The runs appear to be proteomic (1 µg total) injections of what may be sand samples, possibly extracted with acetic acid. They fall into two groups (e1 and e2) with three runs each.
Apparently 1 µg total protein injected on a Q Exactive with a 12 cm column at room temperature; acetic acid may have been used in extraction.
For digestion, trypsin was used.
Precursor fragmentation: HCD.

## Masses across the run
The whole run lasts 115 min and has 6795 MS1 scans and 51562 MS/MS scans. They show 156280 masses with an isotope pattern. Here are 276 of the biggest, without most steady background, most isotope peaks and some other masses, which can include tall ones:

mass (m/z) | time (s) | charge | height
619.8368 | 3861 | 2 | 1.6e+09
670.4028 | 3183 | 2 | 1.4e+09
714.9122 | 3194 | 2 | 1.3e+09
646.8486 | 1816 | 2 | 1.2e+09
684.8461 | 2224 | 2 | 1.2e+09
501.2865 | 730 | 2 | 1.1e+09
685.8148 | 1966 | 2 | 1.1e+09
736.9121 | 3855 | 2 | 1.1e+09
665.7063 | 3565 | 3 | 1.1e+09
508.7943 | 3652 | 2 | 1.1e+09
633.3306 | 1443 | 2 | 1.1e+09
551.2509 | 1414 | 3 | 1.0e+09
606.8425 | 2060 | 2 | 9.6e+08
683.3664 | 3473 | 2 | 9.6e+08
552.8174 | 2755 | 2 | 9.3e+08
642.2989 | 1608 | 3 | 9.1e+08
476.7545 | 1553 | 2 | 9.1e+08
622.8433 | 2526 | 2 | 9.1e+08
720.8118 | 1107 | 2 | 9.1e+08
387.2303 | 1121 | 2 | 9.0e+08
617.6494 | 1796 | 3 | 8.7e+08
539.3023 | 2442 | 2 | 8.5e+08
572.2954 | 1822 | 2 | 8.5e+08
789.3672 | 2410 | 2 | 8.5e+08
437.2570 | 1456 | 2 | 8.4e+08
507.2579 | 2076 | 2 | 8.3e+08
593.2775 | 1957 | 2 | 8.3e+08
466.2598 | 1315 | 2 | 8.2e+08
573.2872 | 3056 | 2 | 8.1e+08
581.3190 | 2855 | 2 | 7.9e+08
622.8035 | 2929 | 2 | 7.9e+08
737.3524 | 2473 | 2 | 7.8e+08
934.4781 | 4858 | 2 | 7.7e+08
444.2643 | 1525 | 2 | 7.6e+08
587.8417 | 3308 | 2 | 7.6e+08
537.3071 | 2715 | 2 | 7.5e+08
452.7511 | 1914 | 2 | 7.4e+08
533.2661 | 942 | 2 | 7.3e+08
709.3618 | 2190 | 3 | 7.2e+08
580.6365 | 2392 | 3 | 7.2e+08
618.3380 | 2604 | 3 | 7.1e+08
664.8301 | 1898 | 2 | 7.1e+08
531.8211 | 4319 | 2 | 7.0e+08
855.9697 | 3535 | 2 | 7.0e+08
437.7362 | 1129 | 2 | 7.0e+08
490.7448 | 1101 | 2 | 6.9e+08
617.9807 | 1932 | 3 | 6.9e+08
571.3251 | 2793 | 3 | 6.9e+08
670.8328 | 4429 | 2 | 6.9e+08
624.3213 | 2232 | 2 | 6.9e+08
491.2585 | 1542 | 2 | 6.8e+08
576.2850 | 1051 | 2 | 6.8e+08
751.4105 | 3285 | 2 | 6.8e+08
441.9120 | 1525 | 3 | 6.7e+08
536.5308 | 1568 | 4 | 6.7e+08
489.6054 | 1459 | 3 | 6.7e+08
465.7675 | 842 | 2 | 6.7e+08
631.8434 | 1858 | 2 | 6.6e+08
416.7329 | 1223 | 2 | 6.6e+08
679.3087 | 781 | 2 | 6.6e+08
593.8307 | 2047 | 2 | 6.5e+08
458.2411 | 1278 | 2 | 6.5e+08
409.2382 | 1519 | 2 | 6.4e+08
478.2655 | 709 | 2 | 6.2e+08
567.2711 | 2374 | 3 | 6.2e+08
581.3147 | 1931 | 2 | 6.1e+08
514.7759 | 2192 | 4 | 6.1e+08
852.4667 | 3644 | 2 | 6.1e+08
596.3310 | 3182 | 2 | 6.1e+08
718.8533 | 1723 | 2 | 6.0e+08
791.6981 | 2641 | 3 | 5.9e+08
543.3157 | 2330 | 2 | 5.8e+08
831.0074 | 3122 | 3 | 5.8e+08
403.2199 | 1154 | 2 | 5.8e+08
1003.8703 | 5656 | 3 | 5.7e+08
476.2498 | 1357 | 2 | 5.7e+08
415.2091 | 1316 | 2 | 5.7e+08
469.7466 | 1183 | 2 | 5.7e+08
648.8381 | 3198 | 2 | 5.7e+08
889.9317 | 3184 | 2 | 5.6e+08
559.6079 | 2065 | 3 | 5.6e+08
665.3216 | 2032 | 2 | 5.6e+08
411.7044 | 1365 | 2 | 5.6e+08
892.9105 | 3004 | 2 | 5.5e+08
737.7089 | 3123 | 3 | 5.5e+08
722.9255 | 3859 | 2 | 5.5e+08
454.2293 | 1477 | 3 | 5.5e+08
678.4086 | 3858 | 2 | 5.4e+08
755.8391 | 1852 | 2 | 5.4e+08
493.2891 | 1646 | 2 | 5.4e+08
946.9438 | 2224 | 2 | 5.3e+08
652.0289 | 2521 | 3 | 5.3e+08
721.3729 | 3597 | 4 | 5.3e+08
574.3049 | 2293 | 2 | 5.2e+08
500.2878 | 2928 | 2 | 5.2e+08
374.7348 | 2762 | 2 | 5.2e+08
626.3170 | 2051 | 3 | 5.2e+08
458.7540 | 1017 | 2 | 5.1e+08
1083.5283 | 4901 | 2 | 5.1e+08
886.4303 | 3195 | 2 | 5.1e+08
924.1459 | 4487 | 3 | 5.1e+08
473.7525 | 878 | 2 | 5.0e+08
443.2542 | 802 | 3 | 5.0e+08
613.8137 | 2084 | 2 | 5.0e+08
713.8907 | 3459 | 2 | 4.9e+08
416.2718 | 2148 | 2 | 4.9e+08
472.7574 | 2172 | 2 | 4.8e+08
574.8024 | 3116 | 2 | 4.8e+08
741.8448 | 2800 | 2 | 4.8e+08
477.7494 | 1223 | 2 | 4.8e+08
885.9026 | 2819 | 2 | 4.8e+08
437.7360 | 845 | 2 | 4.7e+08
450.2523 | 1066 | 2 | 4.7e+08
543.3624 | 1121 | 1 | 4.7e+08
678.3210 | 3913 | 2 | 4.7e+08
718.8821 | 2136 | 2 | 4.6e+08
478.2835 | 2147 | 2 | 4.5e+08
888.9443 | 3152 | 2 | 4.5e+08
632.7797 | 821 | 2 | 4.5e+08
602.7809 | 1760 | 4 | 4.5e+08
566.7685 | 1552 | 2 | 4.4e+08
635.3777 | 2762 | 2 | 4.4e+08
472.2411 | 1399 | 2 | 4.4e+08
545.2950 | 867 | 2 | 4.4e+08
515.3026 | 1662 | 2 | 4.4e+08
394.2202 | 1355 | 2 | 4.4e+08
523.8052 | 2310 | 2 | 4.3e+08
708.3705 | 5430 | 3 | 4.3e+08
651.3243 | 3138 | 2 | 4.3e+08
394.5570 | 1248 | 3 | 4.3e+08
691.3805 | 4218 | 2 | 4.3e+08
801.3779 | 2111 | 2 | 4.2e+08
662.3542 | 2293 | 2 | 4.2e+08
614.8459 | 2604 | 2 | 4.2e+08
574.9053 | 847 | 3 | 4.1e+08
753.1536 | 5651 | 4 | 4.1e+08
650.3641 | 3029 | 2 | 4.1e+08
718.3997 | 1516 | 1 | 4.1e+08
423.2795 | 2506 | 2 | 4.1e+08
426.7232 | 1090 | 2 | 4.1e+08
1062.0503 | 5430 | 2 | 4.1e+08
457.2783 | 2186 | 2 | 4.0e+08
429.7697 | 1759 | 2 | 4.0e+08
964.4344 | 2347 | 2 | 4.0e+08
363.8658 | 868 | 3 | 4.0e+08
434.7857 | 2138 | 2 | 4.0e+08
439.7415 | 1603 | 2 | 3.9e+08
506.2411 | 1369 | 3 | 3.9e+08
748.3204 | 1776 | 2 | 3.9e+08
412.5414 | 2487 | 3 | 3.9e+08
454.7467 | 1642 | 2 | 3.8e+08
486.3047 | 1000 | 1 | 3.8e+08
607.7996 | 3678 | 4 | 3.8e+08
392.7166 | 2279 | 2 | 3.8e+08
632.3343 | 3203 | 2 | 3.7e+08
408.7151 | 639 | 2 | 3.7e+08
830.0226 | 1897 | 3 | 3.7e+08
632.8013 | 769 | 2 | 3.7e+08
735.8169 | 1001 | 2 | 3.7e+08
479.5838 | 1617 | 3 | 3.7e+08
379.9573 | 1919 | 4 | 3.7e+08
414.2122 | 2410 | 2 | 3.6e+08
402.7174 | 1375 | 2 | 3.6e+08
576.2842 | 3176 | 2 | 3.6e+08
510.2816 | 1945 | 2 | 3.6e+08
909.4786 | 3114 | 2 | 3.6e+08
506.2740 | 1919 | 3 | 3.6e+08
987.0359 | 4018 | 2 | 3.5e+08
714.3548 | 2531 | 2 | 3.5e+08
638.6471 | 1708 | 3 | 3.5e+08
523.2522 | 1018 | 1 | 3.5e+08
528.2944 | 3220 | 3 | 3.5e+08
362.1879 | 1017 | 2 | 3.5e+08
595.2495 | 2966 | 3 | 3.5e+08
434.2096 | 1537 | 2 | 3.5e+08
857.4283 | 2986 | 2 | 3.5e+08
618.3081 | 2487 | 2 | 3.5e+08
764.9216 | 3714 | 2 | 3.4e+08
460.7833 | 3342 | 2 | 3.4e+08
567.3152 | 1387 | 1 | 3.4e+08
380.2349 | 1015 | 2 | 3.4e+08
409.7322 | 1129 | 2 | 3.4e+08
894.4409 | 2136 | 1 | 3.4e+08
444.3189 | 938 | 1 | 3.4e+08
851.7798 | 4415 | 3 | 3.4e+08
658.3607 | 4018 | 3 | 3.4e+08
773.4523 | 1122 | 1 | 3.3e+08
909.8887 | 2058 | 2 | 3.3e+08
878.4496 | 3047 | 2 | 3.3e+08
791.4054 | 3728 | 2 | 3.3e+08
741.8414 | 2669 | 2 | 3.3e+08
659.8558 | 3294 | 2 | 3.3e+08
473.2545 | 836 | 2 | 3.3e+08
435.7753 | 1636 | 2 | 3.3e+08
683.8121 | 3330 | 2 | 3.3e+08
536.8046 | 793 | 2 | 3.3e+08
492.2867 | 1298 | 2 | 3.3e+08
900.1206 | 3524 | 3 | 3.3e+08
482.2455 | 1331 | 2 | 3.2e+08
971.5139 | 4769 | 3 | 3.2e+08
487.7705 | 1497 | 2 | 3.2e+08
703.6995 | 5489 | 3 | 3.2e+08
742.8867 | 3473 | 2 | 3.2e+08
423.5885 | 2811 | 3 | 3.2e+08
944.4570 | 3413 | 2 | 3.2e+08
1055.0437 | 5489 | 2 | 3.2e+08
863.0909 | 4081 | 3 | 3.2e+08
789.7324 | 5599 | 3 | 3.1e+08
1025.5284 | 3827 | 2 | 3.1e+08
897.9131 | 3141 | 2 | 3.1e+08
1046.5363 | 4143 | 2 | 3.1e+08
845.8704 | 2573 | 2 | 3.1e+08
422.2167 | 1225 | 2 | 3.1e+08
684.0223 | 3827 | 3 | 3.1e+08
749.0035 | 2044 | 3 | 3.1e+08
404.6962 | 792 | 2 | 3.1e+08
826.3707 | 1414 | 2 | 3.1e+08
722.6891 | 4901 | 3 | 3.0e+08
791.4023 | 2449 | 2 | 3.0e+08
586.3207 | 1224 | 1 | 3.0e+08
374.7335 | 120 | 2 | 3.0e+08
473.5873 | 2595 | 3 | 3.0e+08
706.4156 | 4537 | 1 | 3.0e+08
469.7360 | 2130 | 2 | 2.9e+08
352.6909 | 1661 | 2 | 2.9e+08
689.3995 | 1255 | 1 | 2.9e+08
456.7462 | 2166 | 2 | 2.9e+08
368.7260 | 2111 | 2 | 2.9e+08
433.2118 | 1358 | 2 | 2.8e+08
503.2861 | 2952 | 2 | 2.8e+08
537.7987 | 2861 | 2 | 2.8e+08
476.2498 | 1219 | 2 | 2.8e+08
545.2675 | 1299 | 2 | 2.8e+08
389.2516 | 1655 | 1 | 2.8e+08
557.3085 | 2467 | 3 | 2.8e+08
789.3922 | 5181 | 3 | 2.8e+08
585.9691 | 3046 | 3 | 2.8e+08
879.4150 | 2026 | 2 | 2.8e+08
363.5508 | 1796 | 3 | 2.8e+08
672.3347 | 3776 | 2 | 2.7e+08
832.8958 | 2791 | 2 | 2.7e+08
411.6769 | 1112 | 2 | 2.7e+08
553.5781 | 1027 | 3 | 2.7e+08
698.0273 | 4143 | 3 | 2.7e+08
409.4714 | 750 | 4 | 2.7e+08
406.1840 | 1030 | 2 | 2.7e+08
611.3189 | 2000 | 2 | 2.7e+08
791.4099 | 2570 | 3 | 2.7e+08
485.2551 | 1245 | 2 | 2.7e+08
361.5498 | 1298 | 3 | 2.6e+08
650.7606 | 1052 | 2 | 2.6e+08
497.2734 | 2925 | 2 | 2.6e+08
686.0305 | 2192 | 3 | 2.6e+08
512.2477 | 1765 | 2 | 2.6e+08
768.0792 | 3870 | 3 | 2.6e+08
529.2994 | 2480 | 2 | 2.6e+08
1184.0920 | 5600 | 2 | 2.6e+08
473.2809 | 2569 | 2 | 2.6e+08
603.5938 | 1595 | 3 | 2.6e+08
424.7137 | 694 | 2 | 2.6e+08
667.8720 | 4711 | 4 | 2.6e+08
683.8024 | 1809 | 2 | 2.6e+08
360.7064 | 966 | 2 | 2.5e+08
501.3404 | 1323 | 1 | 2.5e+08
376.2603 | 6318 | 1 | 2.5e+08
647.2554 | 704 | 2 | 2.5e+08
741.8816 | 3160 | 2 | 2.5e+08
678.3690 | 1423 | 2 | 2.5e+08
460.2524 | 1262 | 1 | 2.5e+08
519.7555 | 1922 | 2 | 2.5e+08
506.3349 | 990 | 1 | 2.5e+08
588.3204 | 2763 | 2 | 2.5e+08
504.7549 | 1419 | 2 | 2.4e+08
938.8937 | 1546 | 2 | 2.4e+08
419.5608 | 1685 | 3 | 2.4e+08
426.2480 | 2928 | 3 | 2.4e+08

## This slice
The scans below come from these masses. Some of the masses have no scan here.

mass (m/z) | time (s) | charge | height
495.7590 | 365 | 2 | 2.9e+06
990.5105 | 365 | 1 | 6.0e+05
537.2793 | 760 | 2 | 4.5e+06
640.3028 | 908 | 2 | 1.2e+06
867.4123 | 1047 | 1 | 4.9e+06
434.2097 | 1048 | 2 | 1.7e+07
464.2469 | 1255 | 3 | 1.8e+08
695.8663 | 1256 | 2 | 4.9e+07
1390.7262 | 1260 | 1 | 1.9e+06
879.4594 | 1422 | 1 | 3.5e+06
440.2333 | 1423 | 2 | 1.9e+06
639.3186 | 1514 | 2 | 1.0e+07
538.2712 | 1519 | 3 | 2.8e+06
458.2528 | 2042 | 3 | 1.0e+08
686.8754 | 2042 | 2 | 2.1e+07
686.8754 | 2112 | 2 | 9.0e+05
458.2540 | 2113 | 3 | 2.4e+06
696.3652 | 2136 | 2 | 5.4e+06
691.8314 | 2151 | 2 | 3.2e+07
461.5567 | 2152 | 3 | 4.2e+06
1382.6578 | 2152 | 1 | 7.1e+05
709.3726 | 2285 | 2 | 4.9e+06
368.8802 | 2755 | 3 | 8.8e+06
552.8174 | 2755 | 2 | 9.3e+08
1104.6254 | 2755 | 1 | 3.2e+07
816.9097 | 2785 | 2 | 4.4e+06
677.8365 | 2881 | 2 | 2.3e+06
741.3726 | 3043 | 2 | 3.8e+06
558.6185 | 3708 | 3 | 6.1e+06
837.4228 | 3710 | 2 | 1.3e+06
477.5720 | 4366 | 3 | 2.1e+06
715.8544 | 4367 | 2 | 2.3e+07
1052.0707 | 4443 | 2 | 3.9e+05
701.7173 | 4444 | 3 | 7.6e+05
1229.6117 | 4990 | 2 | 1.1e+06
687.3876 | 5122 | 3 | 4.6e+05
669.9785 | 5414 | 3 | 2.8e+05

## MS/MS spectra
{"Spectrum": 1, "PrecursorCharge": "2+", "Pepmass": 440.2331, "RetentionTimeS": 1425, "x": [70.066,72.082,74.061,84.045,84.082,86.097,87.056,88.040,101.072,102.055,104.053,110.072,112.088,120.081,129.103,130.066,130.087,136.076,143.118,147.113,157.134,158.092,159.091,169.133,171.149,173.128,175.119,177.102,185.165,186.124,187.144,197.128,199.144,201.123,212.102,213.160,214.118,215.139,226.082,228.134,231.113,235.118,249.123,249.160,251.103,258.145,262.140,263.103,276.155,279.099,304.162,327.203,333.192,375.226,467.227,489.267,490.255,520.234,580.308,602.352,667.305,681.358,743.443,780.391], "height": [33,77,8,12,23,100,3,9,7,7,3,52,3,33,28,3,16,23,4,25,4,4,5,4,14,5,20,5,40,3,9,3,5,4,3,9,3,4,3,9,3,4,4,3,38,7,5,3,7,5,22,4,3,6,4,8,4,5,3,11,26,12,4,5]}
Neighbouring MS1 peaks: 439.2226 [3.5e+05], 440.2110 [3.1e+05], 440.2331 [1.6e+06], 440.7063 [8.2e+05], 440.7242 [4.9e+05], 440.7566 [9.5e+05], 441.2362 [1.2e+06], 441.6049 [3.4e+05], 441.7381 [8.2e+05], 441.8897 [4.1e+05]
Marked peaks: 86.097 [L/I immonium]; 72.082 [V immonium]; 185.165 [a2+]; 120.081 [F immonium]; 667.305 [y5+]; 304.162 [y2+]; 175.119 [y1+]; 84.045 [E-H2O immonium]; 88.040 [D immonium]; 213.160 [b2+]; 74.061 [T immonium]; 102.055 [E immonium]; 520.234 [y4+]; 780.391 [y6+]; 249.123 [internal-FT]; 158.092 [y1-NH3+]; 112.088 [R-NH3 immonium]; 231.113 [internal-FT-H2O]
Peptide: VIFTDER (fairly high)

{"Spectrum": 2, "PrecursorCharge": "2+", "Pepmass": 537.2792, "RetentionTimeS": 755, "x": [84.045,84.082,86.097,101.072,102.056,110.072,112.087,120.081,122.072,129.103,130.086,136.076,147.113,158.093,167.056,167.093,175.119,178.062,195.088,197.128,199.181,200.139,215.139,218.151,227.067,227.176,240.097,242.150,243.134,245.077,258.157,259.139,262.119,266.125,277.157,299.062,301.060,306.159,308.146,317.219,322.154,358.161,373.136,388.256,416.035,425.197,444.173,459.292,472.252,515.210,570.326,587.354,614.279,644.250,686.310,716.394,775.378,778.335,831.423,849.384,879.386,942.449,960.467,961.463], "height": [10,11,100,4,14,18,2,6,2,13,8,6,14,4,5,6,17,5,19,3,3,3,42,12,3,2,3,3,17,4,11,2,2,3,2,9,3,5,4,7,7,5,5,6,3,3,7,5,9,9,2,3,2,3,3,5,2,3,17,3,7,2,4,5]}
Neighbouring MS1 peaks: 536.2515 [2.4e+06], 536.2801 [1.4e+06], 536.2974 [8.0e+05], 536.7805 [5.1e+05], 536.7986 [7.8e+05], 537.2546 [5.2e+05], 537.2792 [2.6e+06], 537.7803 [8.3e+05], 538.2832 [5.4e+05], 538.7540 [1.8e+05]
Marked peaks: 86.097 [L/I immonium]; 215.139 [a2+]; 831.423 [y8+]; 243.134 [b2+]; 102.056 [E immonium]; 147.113 [y1+]; 129.103 [y1-H2O+]; 218.151 [y2+]; 84.082 [K-NH3 immonium]; 84.045 [E-H2O immonium]; 130.086 [y1-NH3+]; 317.219 [y3+]; 444.173 [internal-DEQA]; 388.256 [y4+]; 459.292 [y5+]; 358.161 [b3+]; 716.394 [y7+]; 961.463 [y9+ 13C]; 373.136 [internal-DEQ]; 960.467 [y9+]; 245.077 [internal-ED]; 101.072 [Q immonium]; 587.354 [y6+]; 227.067 [internal-ED-H2O]; 242.150 [internal-AAV]; 200.139 [y2-H2O+]; 942.449 [y9-H2O+]; 570.326 [y6-NH3+]
Peptide: LEDEQAAVAK (high)

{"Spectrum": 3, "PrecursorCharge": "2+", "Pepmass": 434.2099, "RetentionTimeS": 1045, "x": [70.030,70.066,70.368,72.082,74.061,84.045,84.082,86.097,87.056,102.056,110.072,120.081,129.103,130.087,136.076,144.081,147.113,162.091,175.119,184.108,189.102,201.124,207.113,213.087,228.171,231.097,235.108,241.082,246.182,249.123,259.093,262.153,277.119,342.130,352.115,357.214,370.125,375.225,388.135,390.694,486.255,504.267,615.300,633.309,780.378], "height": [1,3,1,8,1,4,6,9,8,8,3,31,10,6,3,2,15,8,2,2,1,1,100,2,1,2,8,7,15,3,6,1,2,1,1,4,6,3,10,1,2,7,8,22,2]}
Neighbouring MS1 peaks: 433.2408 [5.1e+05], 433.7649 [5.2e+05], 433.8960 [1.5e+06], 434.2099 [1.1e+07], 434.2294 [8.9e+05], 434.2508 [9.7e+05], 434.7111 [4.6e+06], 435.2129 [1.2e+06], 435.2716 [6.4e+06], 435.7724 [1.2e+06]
Marked peaks: 207.113 [a2+]; 120.081 [F immonium]; 633.309 [y5+]; 246.182 [y2+]; 147.113 [y1+]; 129.103 [y1-H2O+]; 388.135 [internal-EEE]; 102.056 [E immonium]; 72.082 [V immonium]; 235.108 [b2+]; 615.300 [y5-H2O+]; 241.082 [internal-EE-H2O]; 504.267 [y4+]; 130.087 [y1-NH3+]; 84.082 [K-NH3 immonium]; 259.093 [internal-EE]; 370.125 [internal-EEE-H2O]; 357.214 [y3-H2O+]; 84.045 [E-H2O immonium]; 375.225 [y3+]; 249.123 [internal-FE-CO]; 277.119 [internal-FE]; 780.378 [y6+]; 486.255 [y4-H2O+]; 231.097 [internal-EE-CO]; 228.171 [y2-H2O+]; 390.694 [y6++]
Peptide: SFEEEVK (high)

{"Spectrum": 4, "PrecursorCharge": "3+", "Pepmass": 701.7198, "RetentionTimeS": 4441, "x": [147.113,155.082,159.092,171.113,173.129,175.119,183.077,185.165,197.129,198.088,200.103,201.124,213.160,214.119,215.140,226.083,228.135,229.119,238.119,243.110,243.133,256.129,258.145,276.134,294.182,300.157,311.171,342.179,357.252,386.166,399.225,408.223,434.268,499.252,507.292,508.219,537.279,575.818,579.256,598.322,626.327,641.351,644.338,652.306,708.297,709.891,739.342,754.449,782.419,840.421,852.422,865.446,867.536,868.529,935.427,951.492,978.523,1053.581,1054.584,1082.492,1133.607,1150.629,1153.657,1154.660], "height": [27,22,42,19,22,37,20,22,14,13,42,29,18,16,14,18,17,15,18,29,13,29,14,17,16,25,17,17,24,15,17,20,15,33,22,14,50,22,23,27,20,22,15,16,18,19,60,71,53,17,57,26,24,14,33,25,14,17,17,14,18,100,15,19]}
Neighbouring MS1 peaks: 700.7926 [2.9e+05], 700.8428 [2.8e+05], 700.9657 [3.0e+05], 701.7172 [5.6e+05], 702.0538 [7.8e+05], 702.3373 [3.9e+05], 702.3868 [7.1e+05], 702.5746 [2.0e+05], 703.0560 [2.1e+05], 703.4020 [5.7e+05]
Marked peaks: 1150.629 [y10+]; 782.419 [y6+]; 200.103 [b2+]; 499.252 [b5+]; 256.129 [internal-PGT]; 598.322 [b6+]; 147.113 [y1+]; 300.157 [internal-ADL]; 575.818 [y10++]; 507.292 [y4+]; 408.223 [y3+]; 183.077 [b2-NH3+]; 238.119 [internal-PGT-H2O]; 1133.607 [y10-NH3+]; 1054.584 [y9+ 13C]; 840.421 [b8+]; 1053.581 [y9+]; 399.225 [internal-ADLV]; 342.179 [internal-VNQ]; 294.182 [y2+]; 386.166 [b4+]; 644.338 [internal-PGTIFQ]
Peptide: AQADLVNQLPGTIFQVNFK (fairly high)

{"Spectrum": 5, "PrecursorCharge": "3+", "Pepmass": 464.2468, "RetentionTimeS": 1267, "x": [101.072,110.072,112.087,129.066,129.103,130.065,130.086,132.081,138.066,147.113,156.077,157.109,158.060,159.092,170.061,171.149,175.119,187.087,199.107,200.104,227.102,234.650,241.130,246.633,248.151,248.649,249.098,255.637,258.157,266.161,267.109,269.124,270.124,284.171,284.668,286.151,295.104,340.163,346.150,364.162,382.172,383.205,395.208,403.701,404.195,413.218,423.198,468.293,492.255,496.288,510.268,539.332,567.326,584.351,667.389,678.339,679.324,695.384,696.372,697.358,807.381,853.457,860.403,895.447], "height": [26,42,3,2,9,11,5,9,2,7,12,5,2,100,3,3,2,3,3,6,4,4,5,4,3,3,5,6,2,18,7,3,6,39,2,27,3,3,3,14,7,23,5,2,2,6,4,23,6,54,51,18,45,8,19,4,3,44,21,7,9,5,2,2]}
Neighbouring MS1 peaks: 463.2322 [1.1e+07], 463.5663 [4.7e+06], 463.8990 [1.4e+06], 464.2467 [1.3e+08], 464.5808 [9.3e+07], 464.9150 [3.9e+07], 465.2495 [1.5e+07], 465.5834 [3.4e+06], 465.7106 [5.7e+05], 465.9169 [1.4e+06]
Marked peaks: 159.092 [W immonium]; 496.288 [b4+]; 510.268 [y4+]; 567.326 [b5+]; 695.384 [b6+]; 110.072 [H immonium]; 284.171 [y2+]; 286.151 [b2+]; 101.072 [Q immonium]; 383.205 [b3+]; 468.293 [a4+]; 667.389 [a6+]; 539.332 [a5+]; 266.161 [y2-H2O+]; 364.162 [internal-PEH]; 129.103 [y1-H2O+]; 807.381 [y6-NH3+]; 147.113 [y1+]; 267.109 [internal-EH]; 255.637 [y4++]; 492.255 [y4-H2O+]; 413.218 [y3+]; 200.104 [internal-AQ]; 395.208 [y3-H2O+]; 130.086 [y1-NH3+]; 249.098 [internal-EH-H2O]; 227.102 [internal-EP]; 246.633 [y4-H2O++]; 678.339 [y5-H2O+]; 112.087 [R-NH3 immonium]; 248.649 [b4++]; 679.324 [y5-NH3+]; 340.163 [y5-NH3++]; 269.124 [b2-NH3+]; 346.150 [internal-PEH-H2O]; 199.107 [internal-EP-CO]; 403.701 [y6-H2O++]; 404.195 [y6-NH3++]; 258.157 [a2+]; 895.447 [y7+]
Peptide: REPLAQWPEHK (high)

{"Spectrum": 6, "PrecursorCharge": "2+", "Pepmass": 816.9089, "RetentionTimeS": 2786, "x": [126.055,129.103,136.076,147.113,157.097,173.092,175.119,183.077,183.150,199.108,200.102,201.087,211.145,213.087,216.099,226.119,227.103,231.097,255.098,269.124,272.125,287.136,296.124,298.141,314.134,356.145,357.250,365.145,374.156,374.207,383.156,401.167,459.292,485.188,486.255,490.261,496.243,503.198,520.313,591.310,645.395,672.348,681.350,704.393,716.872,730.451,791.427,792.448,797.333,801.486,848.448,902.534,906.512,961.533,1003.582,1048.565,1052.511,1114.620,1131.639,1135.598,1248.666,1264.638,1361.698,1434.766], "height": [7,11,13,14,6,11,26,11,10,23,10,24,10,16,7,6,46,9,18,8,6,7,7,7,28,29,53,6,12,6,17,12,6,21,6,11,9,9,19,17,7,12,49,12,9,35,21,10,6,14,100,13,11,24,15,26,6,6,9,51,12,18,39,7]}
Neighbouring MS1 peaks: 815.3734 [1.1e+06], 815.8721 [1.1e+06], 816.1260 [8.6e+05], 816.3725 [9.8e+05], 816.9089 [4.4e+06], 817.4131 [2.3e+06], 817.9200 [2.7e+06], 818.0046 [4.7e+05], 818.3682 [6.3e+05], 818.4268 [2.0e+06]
Marked peaks: 848.448 [y8+]; 1135.598 [y11+]; 681.350 [y13++]; 227.103 [internal-PE]; 1361.698 [y13+]; 314.134 [internal-PES]; 175.119 [y1+]; 1048.565 [y10+]; 961.533 [y9+]; 201.087 [b2+]; 199.108 [internal-PE-CO]; 791.427 [y7+]; 1264.638 [y12+]; 591.310 [y5+]; 672.348 [y13-H2O++]; 401.167 [internal-PESS]; 704.393 [y6+]; 183.077 [b2-H2O+]; 173.092 [a2+]; 490.261 [y4+]; 716.872 [y14++]; 296.124 [internal-PES-H2O]; 298.141 [internal-APE]; 272.125 [b3+]
Peptide: EAAPESSIGSLTSLDR (high)

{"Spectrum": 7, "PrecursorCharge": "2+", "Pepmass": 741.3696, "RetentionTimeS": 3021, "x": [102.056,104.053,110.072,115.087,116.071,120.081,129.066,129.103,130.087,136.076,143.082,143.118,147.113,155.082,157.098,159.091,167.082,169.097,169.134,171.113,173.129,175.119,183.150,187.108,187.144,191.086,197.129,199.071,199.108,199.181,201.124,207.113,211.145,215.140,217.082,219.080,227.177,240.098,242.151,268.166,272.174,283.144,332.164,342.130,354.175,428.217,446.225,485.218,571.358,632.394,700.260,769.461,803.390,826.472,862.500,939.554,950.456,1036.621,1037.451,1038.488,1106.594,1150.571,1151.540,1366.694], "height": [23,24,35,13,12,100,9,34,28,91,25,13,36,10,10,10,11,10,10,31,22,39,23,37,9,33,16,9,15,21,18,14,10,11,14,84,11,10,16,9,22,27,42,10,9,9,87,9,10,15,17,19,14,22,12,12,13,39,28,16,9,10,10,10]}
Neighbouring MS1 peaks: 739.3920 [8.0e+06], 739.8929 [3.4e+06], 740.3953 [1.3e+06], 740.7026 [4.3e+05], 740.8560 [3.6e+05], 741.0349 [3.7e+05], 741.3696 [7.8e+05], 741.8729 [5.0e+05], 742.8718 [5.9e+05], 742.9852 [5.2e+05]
Marked peaks: 120.081 [F immonium]; 446.225 [y4+]; 219.080 [b2+]; 332.164 [b3+]; 147.113 [y1+]; 129.103 [y1-H2O+]; 191.086 [a2+]; 130.087 [y1-NH3+]; 104.053 [M immonium]; 803.390 [y8+]; 950.456 [y9+]; 1150.571 [y11+]; 428.217 [y4-H2O+]
Peptide: SMLISFGSNVPSDK (fairly high)

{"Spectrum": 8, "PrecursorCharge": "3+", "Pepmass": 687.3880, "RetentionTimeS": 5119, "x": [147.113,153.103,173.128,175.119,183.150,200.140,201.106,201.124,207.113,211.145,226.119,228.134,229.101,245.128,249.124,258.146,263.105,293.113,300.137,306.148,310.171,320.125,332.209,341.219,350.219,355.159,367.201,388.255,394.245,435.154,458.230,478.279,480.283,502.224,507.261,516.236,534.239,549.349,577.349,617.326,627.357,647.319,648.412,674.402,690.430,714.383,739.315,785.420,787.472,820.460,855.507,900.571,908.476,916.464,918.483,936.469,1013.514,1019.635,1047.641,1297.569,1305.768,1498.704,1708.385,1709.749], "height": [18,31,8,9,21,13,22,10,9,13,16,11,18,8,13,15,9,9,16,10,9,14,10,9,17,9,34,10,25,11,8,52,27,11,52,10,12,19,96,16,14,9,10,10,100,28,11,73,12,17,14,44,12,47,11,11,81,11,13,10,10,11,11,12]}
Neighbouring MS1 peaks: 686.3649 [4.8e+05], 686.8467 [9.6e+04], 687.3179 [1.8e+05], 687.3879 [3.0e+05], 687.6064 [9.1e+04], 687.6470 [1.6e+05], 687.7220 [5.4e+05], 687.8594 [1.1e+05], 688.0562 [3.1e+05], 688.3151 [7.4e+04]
Marked peaks: 690.430 [b6+]; 577.349 [b5+]; 1013.514 [y9+]; 785.420 [y7+]; 478.279 [b4+]; 507.261 [y9++]; 916.464 [y8+]; 900.571 [b8+]; 367.201 [y3+]; 714.383 [y6+]; 480.283 [y4+]; 394.245 [b7++]; 201.106 [internal-PM-CO]; 183.150 [internal-IP-CO]; 549.349 [a5+]; 229.101 [internal-PM]; 147.113 [y1+]; 350.219 [internal-LHV]; 300.137 [internal-PMA]; 627.357 [y5+]; 1047.641 [b9+]; 200.140 [a2+]; 211.145 [internal-IP]; 787.472 [b7+]; 534.239 [internal-PMASF]; 1019.635 [a9+]; 228.134 [b2+]; 306.148 [internal-ASF]; 310.171 [y2+]; 647.319 [internal-PMASFI]; 341.219 [b3+]; 245.128 [internal-FP]
Peptide: NLLHVIPIFPMASFIGYK (high)

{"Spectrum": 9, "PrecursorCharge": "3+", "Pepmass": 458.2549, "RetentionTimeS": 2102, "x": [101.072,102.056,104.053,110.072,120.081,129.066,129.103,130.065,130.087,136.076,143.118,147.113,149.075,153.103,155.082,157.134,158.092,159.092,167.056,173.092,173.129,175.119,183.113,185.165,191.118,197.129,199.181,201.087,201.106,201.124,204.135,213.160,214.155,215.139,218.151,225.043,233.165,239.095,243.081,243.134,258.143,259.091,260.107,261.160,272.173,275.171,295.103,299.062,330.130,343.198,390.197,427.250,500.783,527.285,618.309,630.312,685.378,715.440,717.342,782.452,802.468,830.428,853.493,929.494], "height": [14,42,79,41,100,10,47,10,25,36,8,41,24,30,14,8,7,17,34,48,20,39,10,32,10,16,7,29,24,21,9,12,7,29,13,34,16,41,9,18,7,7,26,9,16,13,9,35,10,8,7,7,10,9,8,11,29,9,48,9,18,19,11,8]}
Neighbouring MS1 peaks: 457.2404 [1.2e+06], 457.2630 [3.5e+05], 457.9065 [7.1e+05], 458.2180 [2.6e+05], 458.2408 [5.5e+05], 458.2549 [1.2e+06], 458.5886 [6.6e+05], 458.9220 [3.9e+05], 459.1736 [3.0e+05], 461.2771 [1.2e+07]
Marked peaks: 120.081 [F immonium]; 104.053 [M immonium]; 129.103 [y1-H2O+]; 147.113 [y1+]; 110.072 [H immonium]; 260.107 [b2+]; 130.087 [y1-NH3+]; 201.124 [y2-NH3+]; 101.072 [Q immonium]; 218.151 [y2+]; 853.493 [y8+]; 500.783 [y9++]; 782.452 [y7+]; 243.081 [b2-NH3+]; 427.250 [y8++]
Peptide: MQIFATNHVIAK (high)

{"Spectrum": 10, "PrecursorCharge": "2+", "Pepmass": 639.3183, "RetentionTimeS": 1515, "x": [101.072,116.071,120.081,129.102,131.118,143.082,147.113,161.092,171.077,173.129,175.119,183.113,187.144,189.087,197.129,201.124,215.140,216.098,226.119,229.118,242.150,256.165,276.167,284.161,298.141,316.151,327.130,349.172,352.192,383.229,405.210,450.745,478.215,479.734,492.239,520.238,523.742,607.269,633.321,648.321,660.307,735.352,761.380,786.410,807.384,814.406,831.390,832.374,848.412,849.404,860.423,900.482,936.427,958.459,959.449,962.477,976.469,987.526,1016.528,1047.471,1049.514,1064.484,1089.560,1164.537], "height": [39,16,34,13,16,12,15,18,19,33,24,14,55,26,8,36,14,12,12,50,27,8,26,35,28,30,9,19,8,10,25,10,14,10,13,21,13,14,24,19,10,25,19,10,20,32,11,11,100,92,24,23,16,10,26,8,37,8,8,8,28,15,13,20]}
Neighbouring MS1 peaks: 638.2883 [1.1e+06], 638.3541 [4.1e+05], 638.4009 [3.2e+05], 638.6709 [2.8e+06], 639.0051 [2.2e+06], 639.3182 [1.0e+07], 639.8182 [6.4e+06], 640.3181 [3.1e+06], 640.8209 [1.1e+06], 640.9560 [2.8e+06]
Marked peaks: 849.404 [y8+]; 229.118 [b2+]; 201.124 [a2+]; 316.151 [b3+]; 1049.514 [y10+]; 298.141 [b3-H2O+]; 735.352 [y7+]; 1164.537 [y11+]; 648.321 [y6+]; 349.172 [y3+]; 147.113 [y1+]; 478.215 [y4+]; 129.102 [y1-H2O+]; 832.374 [y8-NH3+]; 831.390 [y8-H2O+]; 962.477 [y9+]
Peptide: IDSINSGLESDK (high)

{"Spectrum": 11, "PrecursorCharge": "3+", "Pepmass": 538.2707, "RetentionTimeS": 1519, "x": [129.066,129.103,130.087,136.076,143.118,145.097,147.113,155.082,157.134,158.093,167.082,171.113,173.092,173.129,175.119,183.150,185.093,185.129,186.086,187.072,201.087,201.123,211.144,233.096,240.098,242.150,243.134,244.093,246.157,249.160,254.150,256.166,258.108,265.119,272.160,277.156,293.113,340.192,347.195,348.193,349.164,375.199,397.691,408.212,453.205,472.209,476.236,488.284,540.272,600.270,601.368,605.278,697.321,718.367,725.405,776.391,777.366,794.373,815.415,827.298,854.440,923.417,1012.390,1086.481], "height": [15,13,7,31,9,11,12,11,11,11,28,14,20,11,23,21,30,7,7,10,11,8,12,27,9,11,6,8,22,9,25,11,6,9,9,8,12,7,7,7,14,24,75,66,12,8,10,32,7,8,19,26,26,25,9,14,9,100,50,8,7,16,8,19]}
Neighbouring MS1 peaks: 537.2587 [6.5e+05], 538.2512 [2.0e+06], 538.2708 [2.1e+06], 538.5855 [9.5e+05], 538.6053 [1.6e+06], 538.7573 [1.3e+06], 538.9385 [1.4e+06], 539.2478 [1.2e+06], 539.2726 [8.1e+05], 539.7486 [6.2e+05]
Marked peaks: 794.373 [y6+]; 397.691 [y6++]; 136.076 [Y immonium]; 697.321 [y5+]; 254.150 [b3-H2O+]; 175.119 [y1+]; 173.092 [b2+]; 1086.481 [y8+]; 923.417 [y7+]; 349.164 [y5++]; 453.205 [y7-H2O++]; 256.166 [internal-AAI]; 145.097 [a2+]; 242.150 [internal-VAA]; 155.082 [b2-H2O+]; 158.093 [y1-NH3+]; 272.160 [b3+]; 472.209 [y3+]; 600.270 [y4+]; 348.193 [internal-AIY]
Peptide: ATVAAIYEPPQHC(cam)R (high)
Likely also present: GQEHEMDGQLIEAR [z=3] - 186.086 [b2+]; 246.157 [y2+]; 375.199 [y3+]; 488.284 [y4+]; 601.368 [y5+]; 827.298 [b7+]

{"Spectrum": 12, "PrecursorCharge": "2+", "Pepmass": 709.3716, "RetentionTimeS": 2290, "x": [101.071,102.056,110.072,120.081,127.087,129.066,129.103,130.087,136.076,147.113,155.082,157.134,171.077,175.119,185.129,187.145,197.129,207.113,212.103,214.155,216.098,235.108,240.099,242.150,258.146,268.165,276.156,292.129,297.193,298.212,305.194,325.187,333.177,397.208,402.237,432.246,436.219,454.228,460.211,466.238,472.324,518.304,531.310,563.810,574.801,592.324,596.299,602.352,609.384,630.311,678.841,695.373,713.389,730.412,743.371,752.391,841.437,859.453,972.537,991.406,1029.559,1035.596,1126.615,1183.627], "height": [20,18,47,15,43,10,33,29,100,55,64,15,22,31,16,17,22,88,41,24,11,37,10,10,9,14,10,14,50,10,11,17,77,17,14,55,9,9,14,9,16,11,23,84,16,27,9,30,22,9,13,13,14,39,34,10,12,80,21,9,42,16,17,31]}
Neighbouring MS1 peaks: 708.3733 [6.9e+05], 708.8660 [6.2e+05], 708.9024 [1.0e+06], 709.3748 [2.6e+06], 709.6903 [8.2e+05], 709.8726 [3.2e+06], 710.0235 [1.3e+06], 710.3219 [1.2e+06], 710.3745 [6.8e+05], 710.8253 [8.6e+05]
Marked peaks: 136.076 [Y immonium]; 207.113 [a2+]; 563.810 [y11++]; 859.453 [y8+]; 333.177 [y3+]; 155.082 [internal-GP]; 432.246 [y4+]; 147.113 [y1+]; 127.087 [internal-GP-CO]; 1029.559 [y10+]; 212.103 [internal-GPG]; 730.412 [y7+]; 235.108 [b2+]; 129.103 [y1-H2O+]; 1183.627 [y12+]; 602.352 [y6+]; 130.087 [y1-NH3+]; 592.324 [y12++]; 531.310 [y5+]; 972.537 [y9+]; 101.071 [Q immonium]; 102.056 [E immonium]; 1126.615 [y11+]; 325.187 [internal-GPGL]; 397.208 [internal-PGLE]; 268.165 [internal-PGL]; 713.389 [y7-NH3+]; 292.129 [b3+]; 841.437 [y8-H2O+]; 276.156 [y2+]; 258.146 [y2-H2O+]
Peptide: AYGPGLEQAVVGEK (high)

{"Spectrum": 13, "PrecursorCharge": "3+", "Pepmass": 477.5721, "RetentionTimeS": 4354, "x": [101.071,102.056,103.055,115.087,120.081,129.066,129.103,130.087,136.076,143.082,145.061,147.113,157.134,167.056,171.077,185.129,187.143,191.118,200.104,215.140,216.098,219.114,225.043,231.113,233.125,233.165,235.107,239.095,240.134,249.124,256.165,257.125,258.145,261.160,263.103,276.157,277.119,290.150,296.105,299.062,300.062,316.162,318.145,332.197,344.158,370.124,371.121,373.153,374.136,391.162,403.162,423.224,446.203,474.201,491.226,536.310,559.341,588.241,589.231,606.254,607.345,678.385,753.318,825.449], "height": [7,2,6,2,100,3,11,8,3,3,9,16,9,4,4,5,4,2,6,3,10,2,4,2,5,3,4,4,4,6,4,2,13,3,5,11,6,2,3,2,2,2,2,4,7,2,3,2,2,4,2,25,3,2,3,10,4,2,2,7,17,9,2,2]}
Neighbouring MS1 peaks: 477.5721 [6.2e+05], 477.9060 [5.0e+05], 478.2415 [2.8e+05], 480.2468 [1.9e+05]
Marked peaks: 120.081 [F immonium]; 423.224 [y3+]; 607.345 [y5+]; 147.113 [y1+]; 258.145 [y2-H2O+]; 276.157 [y2+]; 129.103 [y1-H2O+]; 536.310 [y4+]; 216.098 [b3+]; 145.061 [b2+]; 678.385 [y6+]; 157.134 [internal-AI-CO]; 130.087 [y1-NH3+]; 606.254 [b6+]; 344.158 [b4+]; 101.071 [Q immonium]; 200.104 [internal-AQ]; 249.124 [internal-FE-CO]; 277.119 [internal-FE]; 263.103 [internal-FD]; 185.129 [internal-AI]; 235.107 [internal-FD-CO]; 391.162 [internal-QFD]; 256.165 [internal-AAI]; 332.197 [internal-AIF]; 233.165 [internal-IF-CO]; 129.066 [internal-GA]; 491.226 [b5+]; 143.082 [internal-AA]; 261.160 [internal-IF]; 290.150 [internal-FAA]; 219.114 [internal-FA]; 257.125 [internal-GAQ]; 102.056 [E immonium]; 191.118 [internal-FA-CO]; 115.087 [internal-AA-CO]; 589.231 [b6-NH3+]; 474.201 [b5-NH3+]; 753.318 [b7+]; 825.449 [y7+]; 316.162 [a4+]; 588.241 [b6-H2O+]
Peptide: SGAQFDFAAIFEK (high)

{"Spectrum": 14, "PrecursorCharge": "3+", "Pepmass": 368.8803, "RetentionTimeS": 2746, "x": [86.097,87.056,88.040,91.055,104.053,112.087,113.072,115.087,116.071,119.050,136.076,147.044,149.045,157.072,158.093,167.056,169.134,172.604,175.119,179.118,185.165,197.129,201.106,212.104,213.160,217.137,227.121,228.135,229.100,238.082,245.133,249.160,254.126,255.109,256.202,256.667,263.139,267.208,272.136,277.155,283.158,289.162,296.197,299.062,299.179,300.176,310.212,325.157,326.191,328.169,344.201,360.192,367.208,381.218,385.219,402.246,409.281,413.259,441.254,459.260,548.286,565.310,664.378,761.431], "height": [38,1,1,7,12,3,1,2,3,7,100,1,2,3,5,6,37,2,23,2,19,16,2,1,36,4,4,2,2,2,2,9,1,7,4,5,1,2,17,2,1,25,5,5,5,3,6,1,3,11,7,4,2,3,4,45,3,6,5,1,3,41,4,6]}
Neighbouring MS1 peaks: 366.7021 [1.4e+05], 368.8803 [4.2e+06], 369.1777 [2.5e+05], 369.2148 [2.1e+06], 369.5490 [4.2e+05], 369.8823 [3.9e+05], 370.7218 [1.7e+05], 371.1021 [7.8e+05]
Marked peaks: 136.076 [Y immonium]; 402.246 [y3+]; 565.310 [y4+]; 86.097 [L/I immonium]; 169.134 [internal-PV-CO]; 213.160 [b2+]; 289.162 [y2+]; 175.119 [y1+]; 185.165 [a2+]; 272.136 [y2-NH3+]; 197.129 [internal-PV]; 104.053 [M immonium]; 328.169 [internal-MPV]; 249.160 [internal-YL-CO]; 344.201 [b3+]; 413.259 [a4+]; 761.431 [y6+]; 158.093 [y1-NH3+]; 441.254 [b4+]; 664.378 [y5+]; 385.219 [y3-NH3+]; 360.192 [internal-PVY]; 217.137 [internal-LM-CO]; 548.286 [y4-NH3+]; 112.087 [R-NH3 immonium]; 326.191 [b3-H2O+]; 381.218 [y6++]; 277.155 [internal-YL]; 229.100 [internal-MP]; 228.135 [internal-LN]; 245.133 [internal-LM]; 201.106 [internal-MP-CO]; 283.158 [y4++]; 87.056 [N immonium]; 263.139 [internal-VY]
Peptide: VLMPVYLNR (high)

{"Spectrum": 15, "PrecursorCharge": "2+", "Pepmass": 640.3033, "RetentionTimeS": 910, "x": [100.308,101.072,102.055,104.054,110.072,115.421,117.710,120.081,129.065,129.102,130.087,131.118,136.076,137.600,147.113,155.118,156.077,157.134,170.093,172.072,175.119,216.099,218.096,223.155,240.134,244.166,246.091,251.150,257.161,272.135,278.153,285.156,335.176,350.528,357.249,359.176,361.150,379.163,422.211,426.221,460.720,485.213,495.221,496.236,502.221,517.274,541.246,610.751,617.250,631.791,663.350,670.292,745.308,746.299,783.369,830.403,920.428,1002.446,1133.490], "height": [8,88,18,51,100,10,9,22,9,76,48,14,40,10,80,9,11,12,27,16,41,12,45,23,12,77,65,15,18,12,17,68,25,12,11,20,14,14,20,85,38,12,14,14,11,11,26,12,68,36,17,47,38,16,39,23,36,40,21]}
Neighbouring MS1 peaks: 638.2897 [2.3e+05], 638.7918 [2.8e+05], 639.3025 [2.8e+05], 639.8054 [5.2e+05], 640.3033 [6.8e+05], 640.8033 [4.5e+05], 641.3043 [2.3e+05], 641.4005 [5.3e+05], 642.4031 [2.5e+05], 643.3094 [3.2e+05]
Marked peaks: 101.072 [Q immonium]; 147.113 [y1+]; 129.102 [y1-H2O+]; 617.250 [b5+]; 104.054 [M immonium]; 130.087 [y1-NH3+]; 1002.446 [b9+]; 745.308 [b6+]; 631.791 [precursor-NH3++]; 335.176 [y3+]; 1133.490 [b10+]; 422.211 [y4+]; 102.055 [E immonium]; 663.350 [y6+]; 278.153 [y2+]; 272.135 [b2+]; 517.274 [y5-H2O+]; 502.221 [b4+]
Peptide: RDTEDQISGMK (high)

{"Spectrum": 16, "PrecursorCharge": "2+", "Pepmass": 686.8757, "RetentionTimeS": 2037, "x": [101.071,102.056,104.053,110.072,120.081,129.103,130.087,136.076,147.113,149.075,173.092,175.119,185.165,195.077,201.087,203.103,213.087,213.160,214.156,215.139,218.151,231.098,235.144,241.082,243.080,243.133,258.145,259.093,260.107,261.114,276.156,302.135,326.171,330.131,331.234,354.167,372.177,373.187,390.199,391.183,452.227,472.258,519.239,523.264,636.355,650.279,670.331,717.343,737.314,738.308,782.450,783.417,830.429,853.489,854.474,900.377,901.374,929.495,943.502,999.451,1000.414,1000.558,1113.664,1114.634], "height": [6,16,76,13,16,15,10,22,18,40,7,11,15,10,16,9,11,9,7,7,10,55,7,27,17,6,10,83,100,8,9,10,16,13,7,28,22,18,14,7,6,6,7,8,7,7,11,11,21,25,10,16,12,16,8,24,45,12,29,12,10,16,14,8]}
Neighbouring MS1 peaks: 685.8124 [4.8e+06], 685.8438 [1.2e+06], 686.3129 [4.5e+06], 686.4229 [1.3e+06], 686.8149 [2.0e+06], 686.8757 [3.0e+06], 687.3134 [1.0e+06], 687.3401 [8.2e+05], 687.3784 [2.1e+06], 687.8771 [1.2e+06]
Same neutral mass as scan 9, at another charge. Shared peaks include scan 9's b2+, y1+, y2+, y7+ and y8+.
Marked peaks: 260.107 [b2+]; 104.053 [M immonium]; 373.187 [b3+]; 147.113 [y1+]; 243.080 [b2-NH3+]; 120.081 [F immonium]; 1000.558 [y9+]; 853.489 [y8+]; 129.103 [y1-H2O+]; 110.072 [H immonium]; 218.151 [y2+]; 130.087 [y1-NH3+]; 782.450 [y7+]; 331.234 [y3+]; 101.071 [Q immonium]; 452.227 [internal-TNHV]
Peptide: MQIFATNHVIAK (high)
Likely also present: EEIVYSMENEK [z=2] - 259.093 [b2+]; 276.156 [y2+]; 372.177 [b3+]; 390.199 [y3+]; 519.239 [y4+]; 650.279 [y5+]; 737.314 [y6+]; 900.377 [y7+]; 999.451 [y8+]

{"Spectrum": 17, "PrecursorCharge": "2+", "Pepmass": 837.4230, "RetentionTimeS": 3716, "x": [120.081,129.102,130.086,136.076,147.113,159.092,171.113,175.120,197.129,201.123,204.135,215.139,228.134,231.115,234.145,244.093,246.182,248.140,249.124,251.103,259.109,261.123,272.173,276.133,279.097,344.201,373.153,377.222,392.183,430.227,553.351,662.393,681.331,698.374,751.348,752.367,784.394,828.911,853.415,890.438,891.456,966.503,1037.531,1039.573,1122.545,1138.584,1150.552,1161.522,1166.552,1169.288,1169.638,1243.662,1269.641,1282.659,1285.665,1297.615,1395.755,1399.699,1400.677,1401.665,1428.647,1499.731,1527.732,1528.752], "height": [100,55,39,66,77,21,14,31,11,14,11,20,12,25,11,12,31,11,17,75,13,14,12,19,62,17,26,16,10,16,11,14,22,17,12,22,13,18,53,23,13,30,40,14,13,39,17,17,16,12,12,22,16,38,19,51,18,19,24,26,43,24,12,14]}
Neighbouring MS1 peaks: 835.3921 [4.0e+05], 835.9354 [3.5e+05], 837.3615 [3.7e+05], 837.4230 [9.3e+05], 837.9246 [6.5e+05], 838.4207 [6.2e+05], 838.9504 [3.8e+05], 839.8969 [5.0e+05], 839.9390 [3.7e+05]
Marked peaks: 120.081 [F immonium]; 147.113 [y1+]; 251.103 [a2+]; 136.076 [Y immonium]; 279.097 [b2+]; 129.102 [y1-H2O+]; 1297.615 [b10+]; 1428.647 [b11+]; 130.086 [y1-NH3+]; 1282.659 [y10+]; 246.182 [y2+]; 231.115 [internal-MV]; 1499.731 [a12+]; 890.438 [b7+]; 1395.755 [y11+]; 828.911 [precursor-NH3++]; 1150.552 [b9+]; 698.374 [y11++]; 377.222 [y3+]; 1039.573 [y8+]; 261.123 [internal-PY]; 784.394 [y6+]; 228.134 [internal-LN]; 1527.732 [b12+]; 244.093 [internal-NE]; 392.183 [b3+]
Peptide: DYLNEVRPYFMVK (high)

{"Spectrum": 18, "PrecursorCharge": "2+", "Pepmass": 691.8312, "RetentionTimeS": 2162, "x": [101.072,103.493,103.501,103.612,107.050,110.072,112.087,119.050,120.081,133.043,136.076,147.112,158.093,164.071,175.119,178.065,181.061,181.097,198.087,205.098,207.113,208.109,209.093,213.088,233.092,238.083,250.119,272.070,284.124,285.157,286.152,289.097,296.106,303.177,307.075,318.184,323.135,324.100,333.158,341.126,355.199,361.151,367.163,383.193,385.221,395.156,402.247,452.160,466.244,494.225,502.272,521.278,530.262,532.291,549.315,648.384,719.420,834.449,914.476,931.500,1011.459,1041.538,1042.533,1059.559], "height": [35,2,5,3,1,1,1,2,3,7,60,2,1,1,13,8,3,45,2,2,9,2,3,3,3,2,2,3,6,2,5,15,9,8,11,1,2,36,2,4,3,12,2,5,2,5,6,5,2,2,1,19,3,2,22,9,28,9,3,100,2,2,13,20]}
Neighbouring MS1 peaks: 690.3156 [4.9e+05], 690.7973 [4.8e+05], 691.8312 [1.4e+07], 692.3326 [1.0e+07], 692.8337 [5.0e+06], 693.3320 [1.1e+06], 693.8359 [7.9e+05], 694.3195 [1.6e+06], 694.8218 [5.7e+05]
Marked peaks: 931.500 [y8+]; 136.076 [Y immonium]; 324.100 [b2+]; 101.072 [Q immonium]; 719.420 [y6+]; 549.315 [y4+]; 1059.559 [y9+]; 521.278 [y9-H2O++]; 289.097 [internal-C(cam)Q]; 1042.533 [y9-NH3+]; 175.119 [y1+]; 296.106 [a2+]; 834.449 [y7+]; 648.384 [y5+]; 303.177 [y2+]; 133.043 [C(cam) immonium]; 402.247 [y3+]; 284.124 [internal-PDA]; 286.152 [y2-NH3+]; 452.160 [b3+]; 383.193 [internal-PDAV]; 213.088 [internal-PD]; 120.081 [F immonium]; 530.262 [internal-PDAVF]; 914.476 [y8-NH3+]; 532.291 [y4-NH3+]; 385.221 [y3-NH3+]; 318.184 [internal-AVF]; 158.093 [y1-NH3+]; 112.087 [R-NH3 immonium]
Peptide: YC(cam)QPDAVFVQR (high)

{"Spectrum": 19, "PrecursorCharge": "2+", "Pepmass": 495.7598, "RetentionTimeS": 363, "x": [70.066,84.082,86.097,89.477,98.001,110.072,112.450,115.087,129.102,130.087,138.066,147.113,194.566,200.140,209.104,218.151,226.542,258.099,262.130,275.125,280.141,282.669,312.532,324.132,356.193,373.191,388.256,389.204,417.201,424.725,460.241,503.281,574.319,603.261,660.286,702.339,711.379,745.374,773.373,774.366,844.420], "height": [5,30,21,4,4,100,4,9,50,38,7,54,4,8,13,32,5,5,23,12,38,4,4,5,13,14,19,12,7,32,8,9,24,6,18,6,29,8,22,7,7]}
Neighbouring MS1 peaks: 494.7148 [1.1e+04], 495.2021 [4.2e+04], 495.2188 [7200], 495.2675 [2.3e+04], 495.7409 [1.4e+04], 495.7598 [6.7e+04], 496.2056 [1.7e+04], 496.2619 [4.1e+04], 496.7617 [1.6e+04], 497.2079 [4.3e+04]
Marked peaks: 110.072 [H immonium]; 147.113 [y1+]; 129.102 [y1-H2O+]; 130.087 [y1-NH3+]; 280.141 [b3+]; 424.725 [y8++]; 218.151 [y2+]; 84.082 [K-NH3 immonium]; 711.379 [y7+]; 574.319 [y6+]; 262.130 [b3-H2O+]; 773.373 [b8+]; 86.097 [L/I immonium]; 388.256 [y4+]; 660.286 [b7+]; 356.193 [y7++]; 209.104 [internal-AH]; 275.125 [internal-HH]; 389.204 [a4+]; 115.087 [a2+]; 503.281 [y5+]; 745.374 [a8+]; 460.241 [y9++]; 200.140 [y2-H2O+]; 417.201 [b4+]; 603.261 [b6+]; 324.132 [internal-HAD]
Peptide: AAHHADGLAK (high)

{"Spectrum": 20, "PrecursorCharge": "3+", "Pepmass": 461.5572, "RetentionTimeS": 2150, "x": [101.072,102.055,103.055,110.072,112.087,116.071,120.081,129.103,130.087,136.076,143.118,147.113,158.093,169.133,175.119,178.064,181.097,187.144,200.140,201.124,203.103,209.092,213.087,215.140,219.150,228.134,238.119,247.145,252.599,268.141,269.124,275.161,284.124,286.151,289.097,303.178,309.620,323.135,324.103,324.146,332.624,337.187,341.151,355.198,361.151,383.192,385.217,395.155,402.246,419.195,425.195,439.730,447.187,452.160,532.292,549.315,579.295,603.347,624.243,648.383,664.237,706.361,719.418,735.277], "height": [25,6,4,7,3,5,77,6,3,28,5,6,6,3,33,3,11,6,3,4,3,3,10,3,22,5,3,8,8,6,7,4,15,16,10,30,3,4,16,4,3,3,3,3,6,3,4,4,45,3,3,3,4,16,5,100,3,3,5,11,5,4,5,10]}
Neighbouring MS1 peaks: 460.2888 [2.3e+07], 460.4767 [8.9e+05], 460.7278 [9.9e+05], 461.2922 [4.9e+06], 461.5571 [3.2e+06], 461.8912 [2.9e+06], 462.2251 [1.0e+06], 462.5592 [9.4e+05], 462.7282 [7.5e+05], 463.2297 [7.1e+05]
Same neutral mass as scan 18, at another charge and at about the same time. The peaks in common include scan 18's b2+, b3+, y1+, y2+, y3+, y4+, y5+ and y6+.
Marked peaks: 549.315 [y4+]; 120.081 [F immonium]; 402.246 [y3+]; 175.119 [y1+]; 303.178 [y2+]; 136.076 [Y immonium]; 101.072 [Q immonium]; 219.150 [internal-VF-CO]; 286.151 [y2-NH3+]; 452.160 [b3+]; 324.103 [b2+]; 284.124 [internal-PDA]; 648.383 [y5+]; 289.097 [internal-C(cam)Q]; 213.087 [internal-PD]; 735.277 [b6+]; 247.145 [internal-VF]; 158.093 [y1-NH3+]; 664.237 [b5+]; 719.418 [y6+]; 532.292 [y4-NH3+]; 228.134 [internal-VQ]; 275.161 [y4++]; 385.217 [y3-NH3+]; 200.140 [internal-VQ-CO]; 112.087 [R-NH3 immonium]; 383.192 [internal-PDAV]
Peptide: YC(cam)QPDAVFVQR (high)

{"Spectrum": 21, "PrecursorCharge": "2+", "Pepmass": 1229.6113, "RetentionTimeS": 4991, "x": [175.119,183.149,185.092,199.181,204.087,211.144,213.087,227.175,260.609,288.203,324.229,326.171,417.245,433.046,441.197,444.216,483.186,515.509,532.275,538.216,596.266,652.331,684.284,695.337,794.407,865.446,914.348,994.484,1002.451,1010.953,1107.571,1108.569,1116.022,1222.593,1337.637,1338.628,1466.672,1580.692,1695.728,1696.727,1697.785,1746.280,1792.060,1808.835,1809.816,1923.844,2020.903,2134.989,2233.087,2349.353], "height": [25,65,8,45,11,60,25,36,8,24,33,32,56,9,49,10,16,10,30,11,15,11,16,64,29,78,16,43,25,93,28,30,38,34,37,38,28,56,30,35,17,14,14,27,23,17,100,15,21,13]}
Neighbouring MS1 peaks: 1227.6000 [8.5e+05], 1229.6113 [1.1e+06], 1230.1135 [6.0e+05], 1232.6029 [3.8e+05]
Marked peaks: 2020.903 [y17+]; 1010.953 [y17++]; 865.446 [y7+]; 183.149 [internal-IP-CO]; 695.337 [y5+]; 211.144 [internal-IP]; 417.245 [y3+]; 1580.692 [y13+]; 441.197 [internal-PDLD]; 199.181 [a2+]; 994.484 [y8+]; 1116.022 [y19++]; 1337.637 [y11+]; 227.175 [b2+]; 1696.727 [y14+ 13C]; 1222.593 [y10+]; 324.229 [b3+]; 326.171 [internal-LPD]; 532.275 [y4+]; 1695.728 [y14+]; 1108.569 [y9+ 13C]; 794.407 [y6+]; 1466.672 [y12+]; 1107.571 [y9+]; 1808.835 [y15+]; 213.087 [internal-PD]; 175.119 [y1+]; 1002.451 [y17-NH3++]; 288.203 [y2+]; 1923.844 [y16+]; 684.284 [internal-PDLDNE]; 185.092 [internal-PD-CO]
Peptide: IIPLPDLDNEDDLEAVYDEIR isolated at M+1 (high)

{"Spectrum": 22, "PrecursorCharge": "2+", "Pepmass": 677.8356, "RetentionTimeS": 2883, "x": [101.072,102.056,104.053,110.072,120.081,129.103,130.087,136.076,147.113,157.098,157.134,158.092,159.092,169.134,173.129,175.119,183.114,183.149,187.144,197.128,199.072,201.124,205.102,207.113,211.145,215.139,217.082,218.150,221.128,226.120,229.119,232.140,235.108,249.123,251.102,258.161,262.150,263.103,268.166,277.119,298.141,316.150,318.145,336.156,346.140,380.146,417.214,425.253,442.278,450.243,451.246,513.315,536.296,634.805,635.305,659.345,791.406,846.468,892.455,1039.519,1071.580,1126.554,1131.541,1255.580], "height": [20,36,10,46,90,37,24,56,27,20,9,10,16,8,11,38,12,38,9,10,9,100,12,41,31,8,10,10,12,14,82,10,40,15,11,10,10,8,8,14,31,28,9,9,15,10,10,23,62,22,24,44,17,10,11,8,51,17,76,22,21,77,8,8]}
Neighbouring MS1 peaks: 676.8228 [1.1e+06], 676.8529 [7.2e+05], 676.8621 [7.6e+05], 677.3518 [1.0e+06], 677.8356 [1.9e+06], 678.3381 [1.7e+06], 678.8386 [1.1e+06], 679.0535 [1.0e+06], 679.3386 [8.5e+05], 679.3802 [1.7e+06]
Marked peaks: 201.124 [a2+]; 120.081 [F immonium]; 229.119 [b2+]; 1126.554 [y10+]; 892.455 [y8+]; 442.278 [y4+]; 136.076 [Y immonium]; 791.406 [y7+]; 513.315 [y5+]; 207.113 [internal-SF-CO]; 235.108 [internal-SF]; 175.119 [y1+]; 183.149 [internal-PL-CO]; 102.056 [E immonium]; 211.145 [internal-PL]; 298.141 [b3-H2O+]; 316.150 [b3+]; 425.253 [y4-NH3+]; 1039.519 [y9+]; 249.123 [internal-FT]; 221.128 [internal-FT-CO]; 217.082 [internal-ES]; 232.140 [y2+]; 380.146 [internal-TDY]; 158.092 [y1-NH3+]; 336.156 [internal-SFT]; 318.145 [internal-SFT-H2O]; 199.072 [internal-ES-H2O]; 659.345 [y6-NH3+]; 268.166 [internal-PLG]
Peptide: VESFTDYAPLGR (high)

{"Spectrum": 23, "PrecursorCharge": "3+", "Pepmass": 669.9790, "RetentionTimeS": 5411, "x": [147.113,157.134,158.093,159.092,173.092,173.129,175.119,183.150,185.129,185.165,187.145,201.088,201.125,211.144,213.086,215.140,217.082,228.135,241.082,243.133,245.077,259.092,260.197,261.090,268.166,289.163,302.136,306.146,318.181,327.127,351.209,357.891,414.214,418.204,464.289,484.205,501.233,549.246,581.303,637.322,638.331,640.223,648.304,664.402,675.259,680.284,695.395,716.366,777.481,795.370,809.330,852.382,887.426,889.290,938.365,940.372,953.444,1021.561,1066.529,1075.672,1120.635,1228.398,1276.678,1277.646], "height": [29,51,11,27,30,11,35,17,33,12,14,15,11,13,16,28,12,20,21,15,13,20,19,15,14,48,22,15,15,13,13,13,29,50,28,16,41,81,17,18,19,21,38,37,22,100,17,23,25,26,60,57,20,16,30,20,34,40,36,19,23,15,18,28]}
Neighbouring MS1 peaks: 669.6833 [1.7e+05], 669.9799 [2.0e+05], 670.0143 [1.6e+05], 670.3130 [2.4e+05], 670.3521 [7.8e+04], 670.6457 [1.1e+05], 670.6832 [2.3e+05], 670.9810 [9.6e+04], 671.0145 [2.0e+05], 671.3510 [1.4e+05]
Marked peaks: 680.284 [y5+]; 549.246 [y4+]; 809.330 [y6+]; 157.134 [a2+]; 418.204 [y3+]; 289.163 [y2+]; 175.119 [y1+]; 185.129 [b2+]; 938.365 [y7+]; 414.214 [internal-LNW]; 159.092 [W immonium]; 158.093 [y1-NH3+]
Peptide: ALLNWLEETEEMMENR (high)

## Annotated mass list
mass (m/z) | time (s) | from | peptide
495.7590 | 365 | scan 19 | AAHHADGLAK
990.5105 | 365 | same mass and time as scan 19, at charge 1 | AAHHADGLAK
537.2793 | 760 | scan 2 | LEDEQAAVAK
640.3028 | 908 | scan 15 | RDTEDQISGMK
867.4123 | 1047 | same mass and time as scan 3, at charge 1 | SFEEEVK
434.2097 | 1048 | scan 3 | SFEEEVK
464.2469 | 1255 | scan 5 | REPLAQWPEHK
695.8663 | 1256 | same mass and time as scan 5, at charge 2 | REPLAQWPEHK
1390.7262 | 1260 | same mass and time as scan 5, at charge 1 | REPLAQWPEHK
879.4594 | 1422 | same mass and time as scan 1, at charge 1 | VIFTDER
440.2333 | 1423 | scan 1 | VIFTDER
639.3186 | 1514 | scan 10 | IDSINSGLESDK
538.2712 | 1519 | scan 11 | ATVAAIYEPPQHC(cam)R
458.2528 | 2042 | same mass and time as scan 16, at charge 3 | MQIFATNHVIAK
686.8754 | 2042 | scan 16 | MQIFATNHVIAK
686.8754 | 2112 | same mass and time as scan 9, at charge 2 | MQIFATNHVIAK
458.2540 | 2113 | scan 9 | MQIFATNHVIAK
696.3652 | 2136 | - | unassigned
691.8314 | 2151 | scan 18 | YC(cam)QPDAVFVQR
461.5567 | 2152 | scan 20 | YC(cam)QPDAVFVQR
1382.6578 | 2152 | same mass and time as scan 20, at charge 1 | YC(cam)QPDAVFVQR
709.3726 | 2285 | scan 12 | AYGPGLEQAVVGEK
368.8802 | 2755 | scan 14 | VLMPVYLNR
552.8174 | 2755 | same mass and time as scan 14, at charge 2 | VLMPVYLNR
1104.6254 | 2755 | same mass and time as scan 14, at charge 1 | VLMPVYLNR
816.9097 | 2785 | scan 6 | EAAPESSIGSLTSLDR
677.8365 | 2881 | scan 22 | VESFTDYAPLGR
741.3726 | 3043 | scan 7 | SMLISFGSNVPSDK
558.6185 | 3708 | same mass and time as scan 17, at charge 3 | DYLNEVRPYFMVK
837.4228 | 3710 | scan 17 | DYLNEVRPYFMVK
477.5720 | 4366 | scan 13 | SGAQFDFAAIFEK
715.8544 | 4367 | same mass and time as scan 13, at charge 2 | SGAQFDFAAIFEK
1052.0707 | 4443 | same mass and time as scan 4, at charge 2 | AQADLVNQLPGTIFQVNFK
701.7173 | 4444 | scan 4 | AQADLVNQLPGTIFQVNFK
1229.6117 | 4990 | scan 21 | IIPLPDLDNEDDLEAVYDEIR isolated at M+1
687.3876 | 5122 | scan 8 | NLLHVIPIFPMASFIGYK
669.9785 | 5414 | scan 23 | ALLNWLEETEEMMENR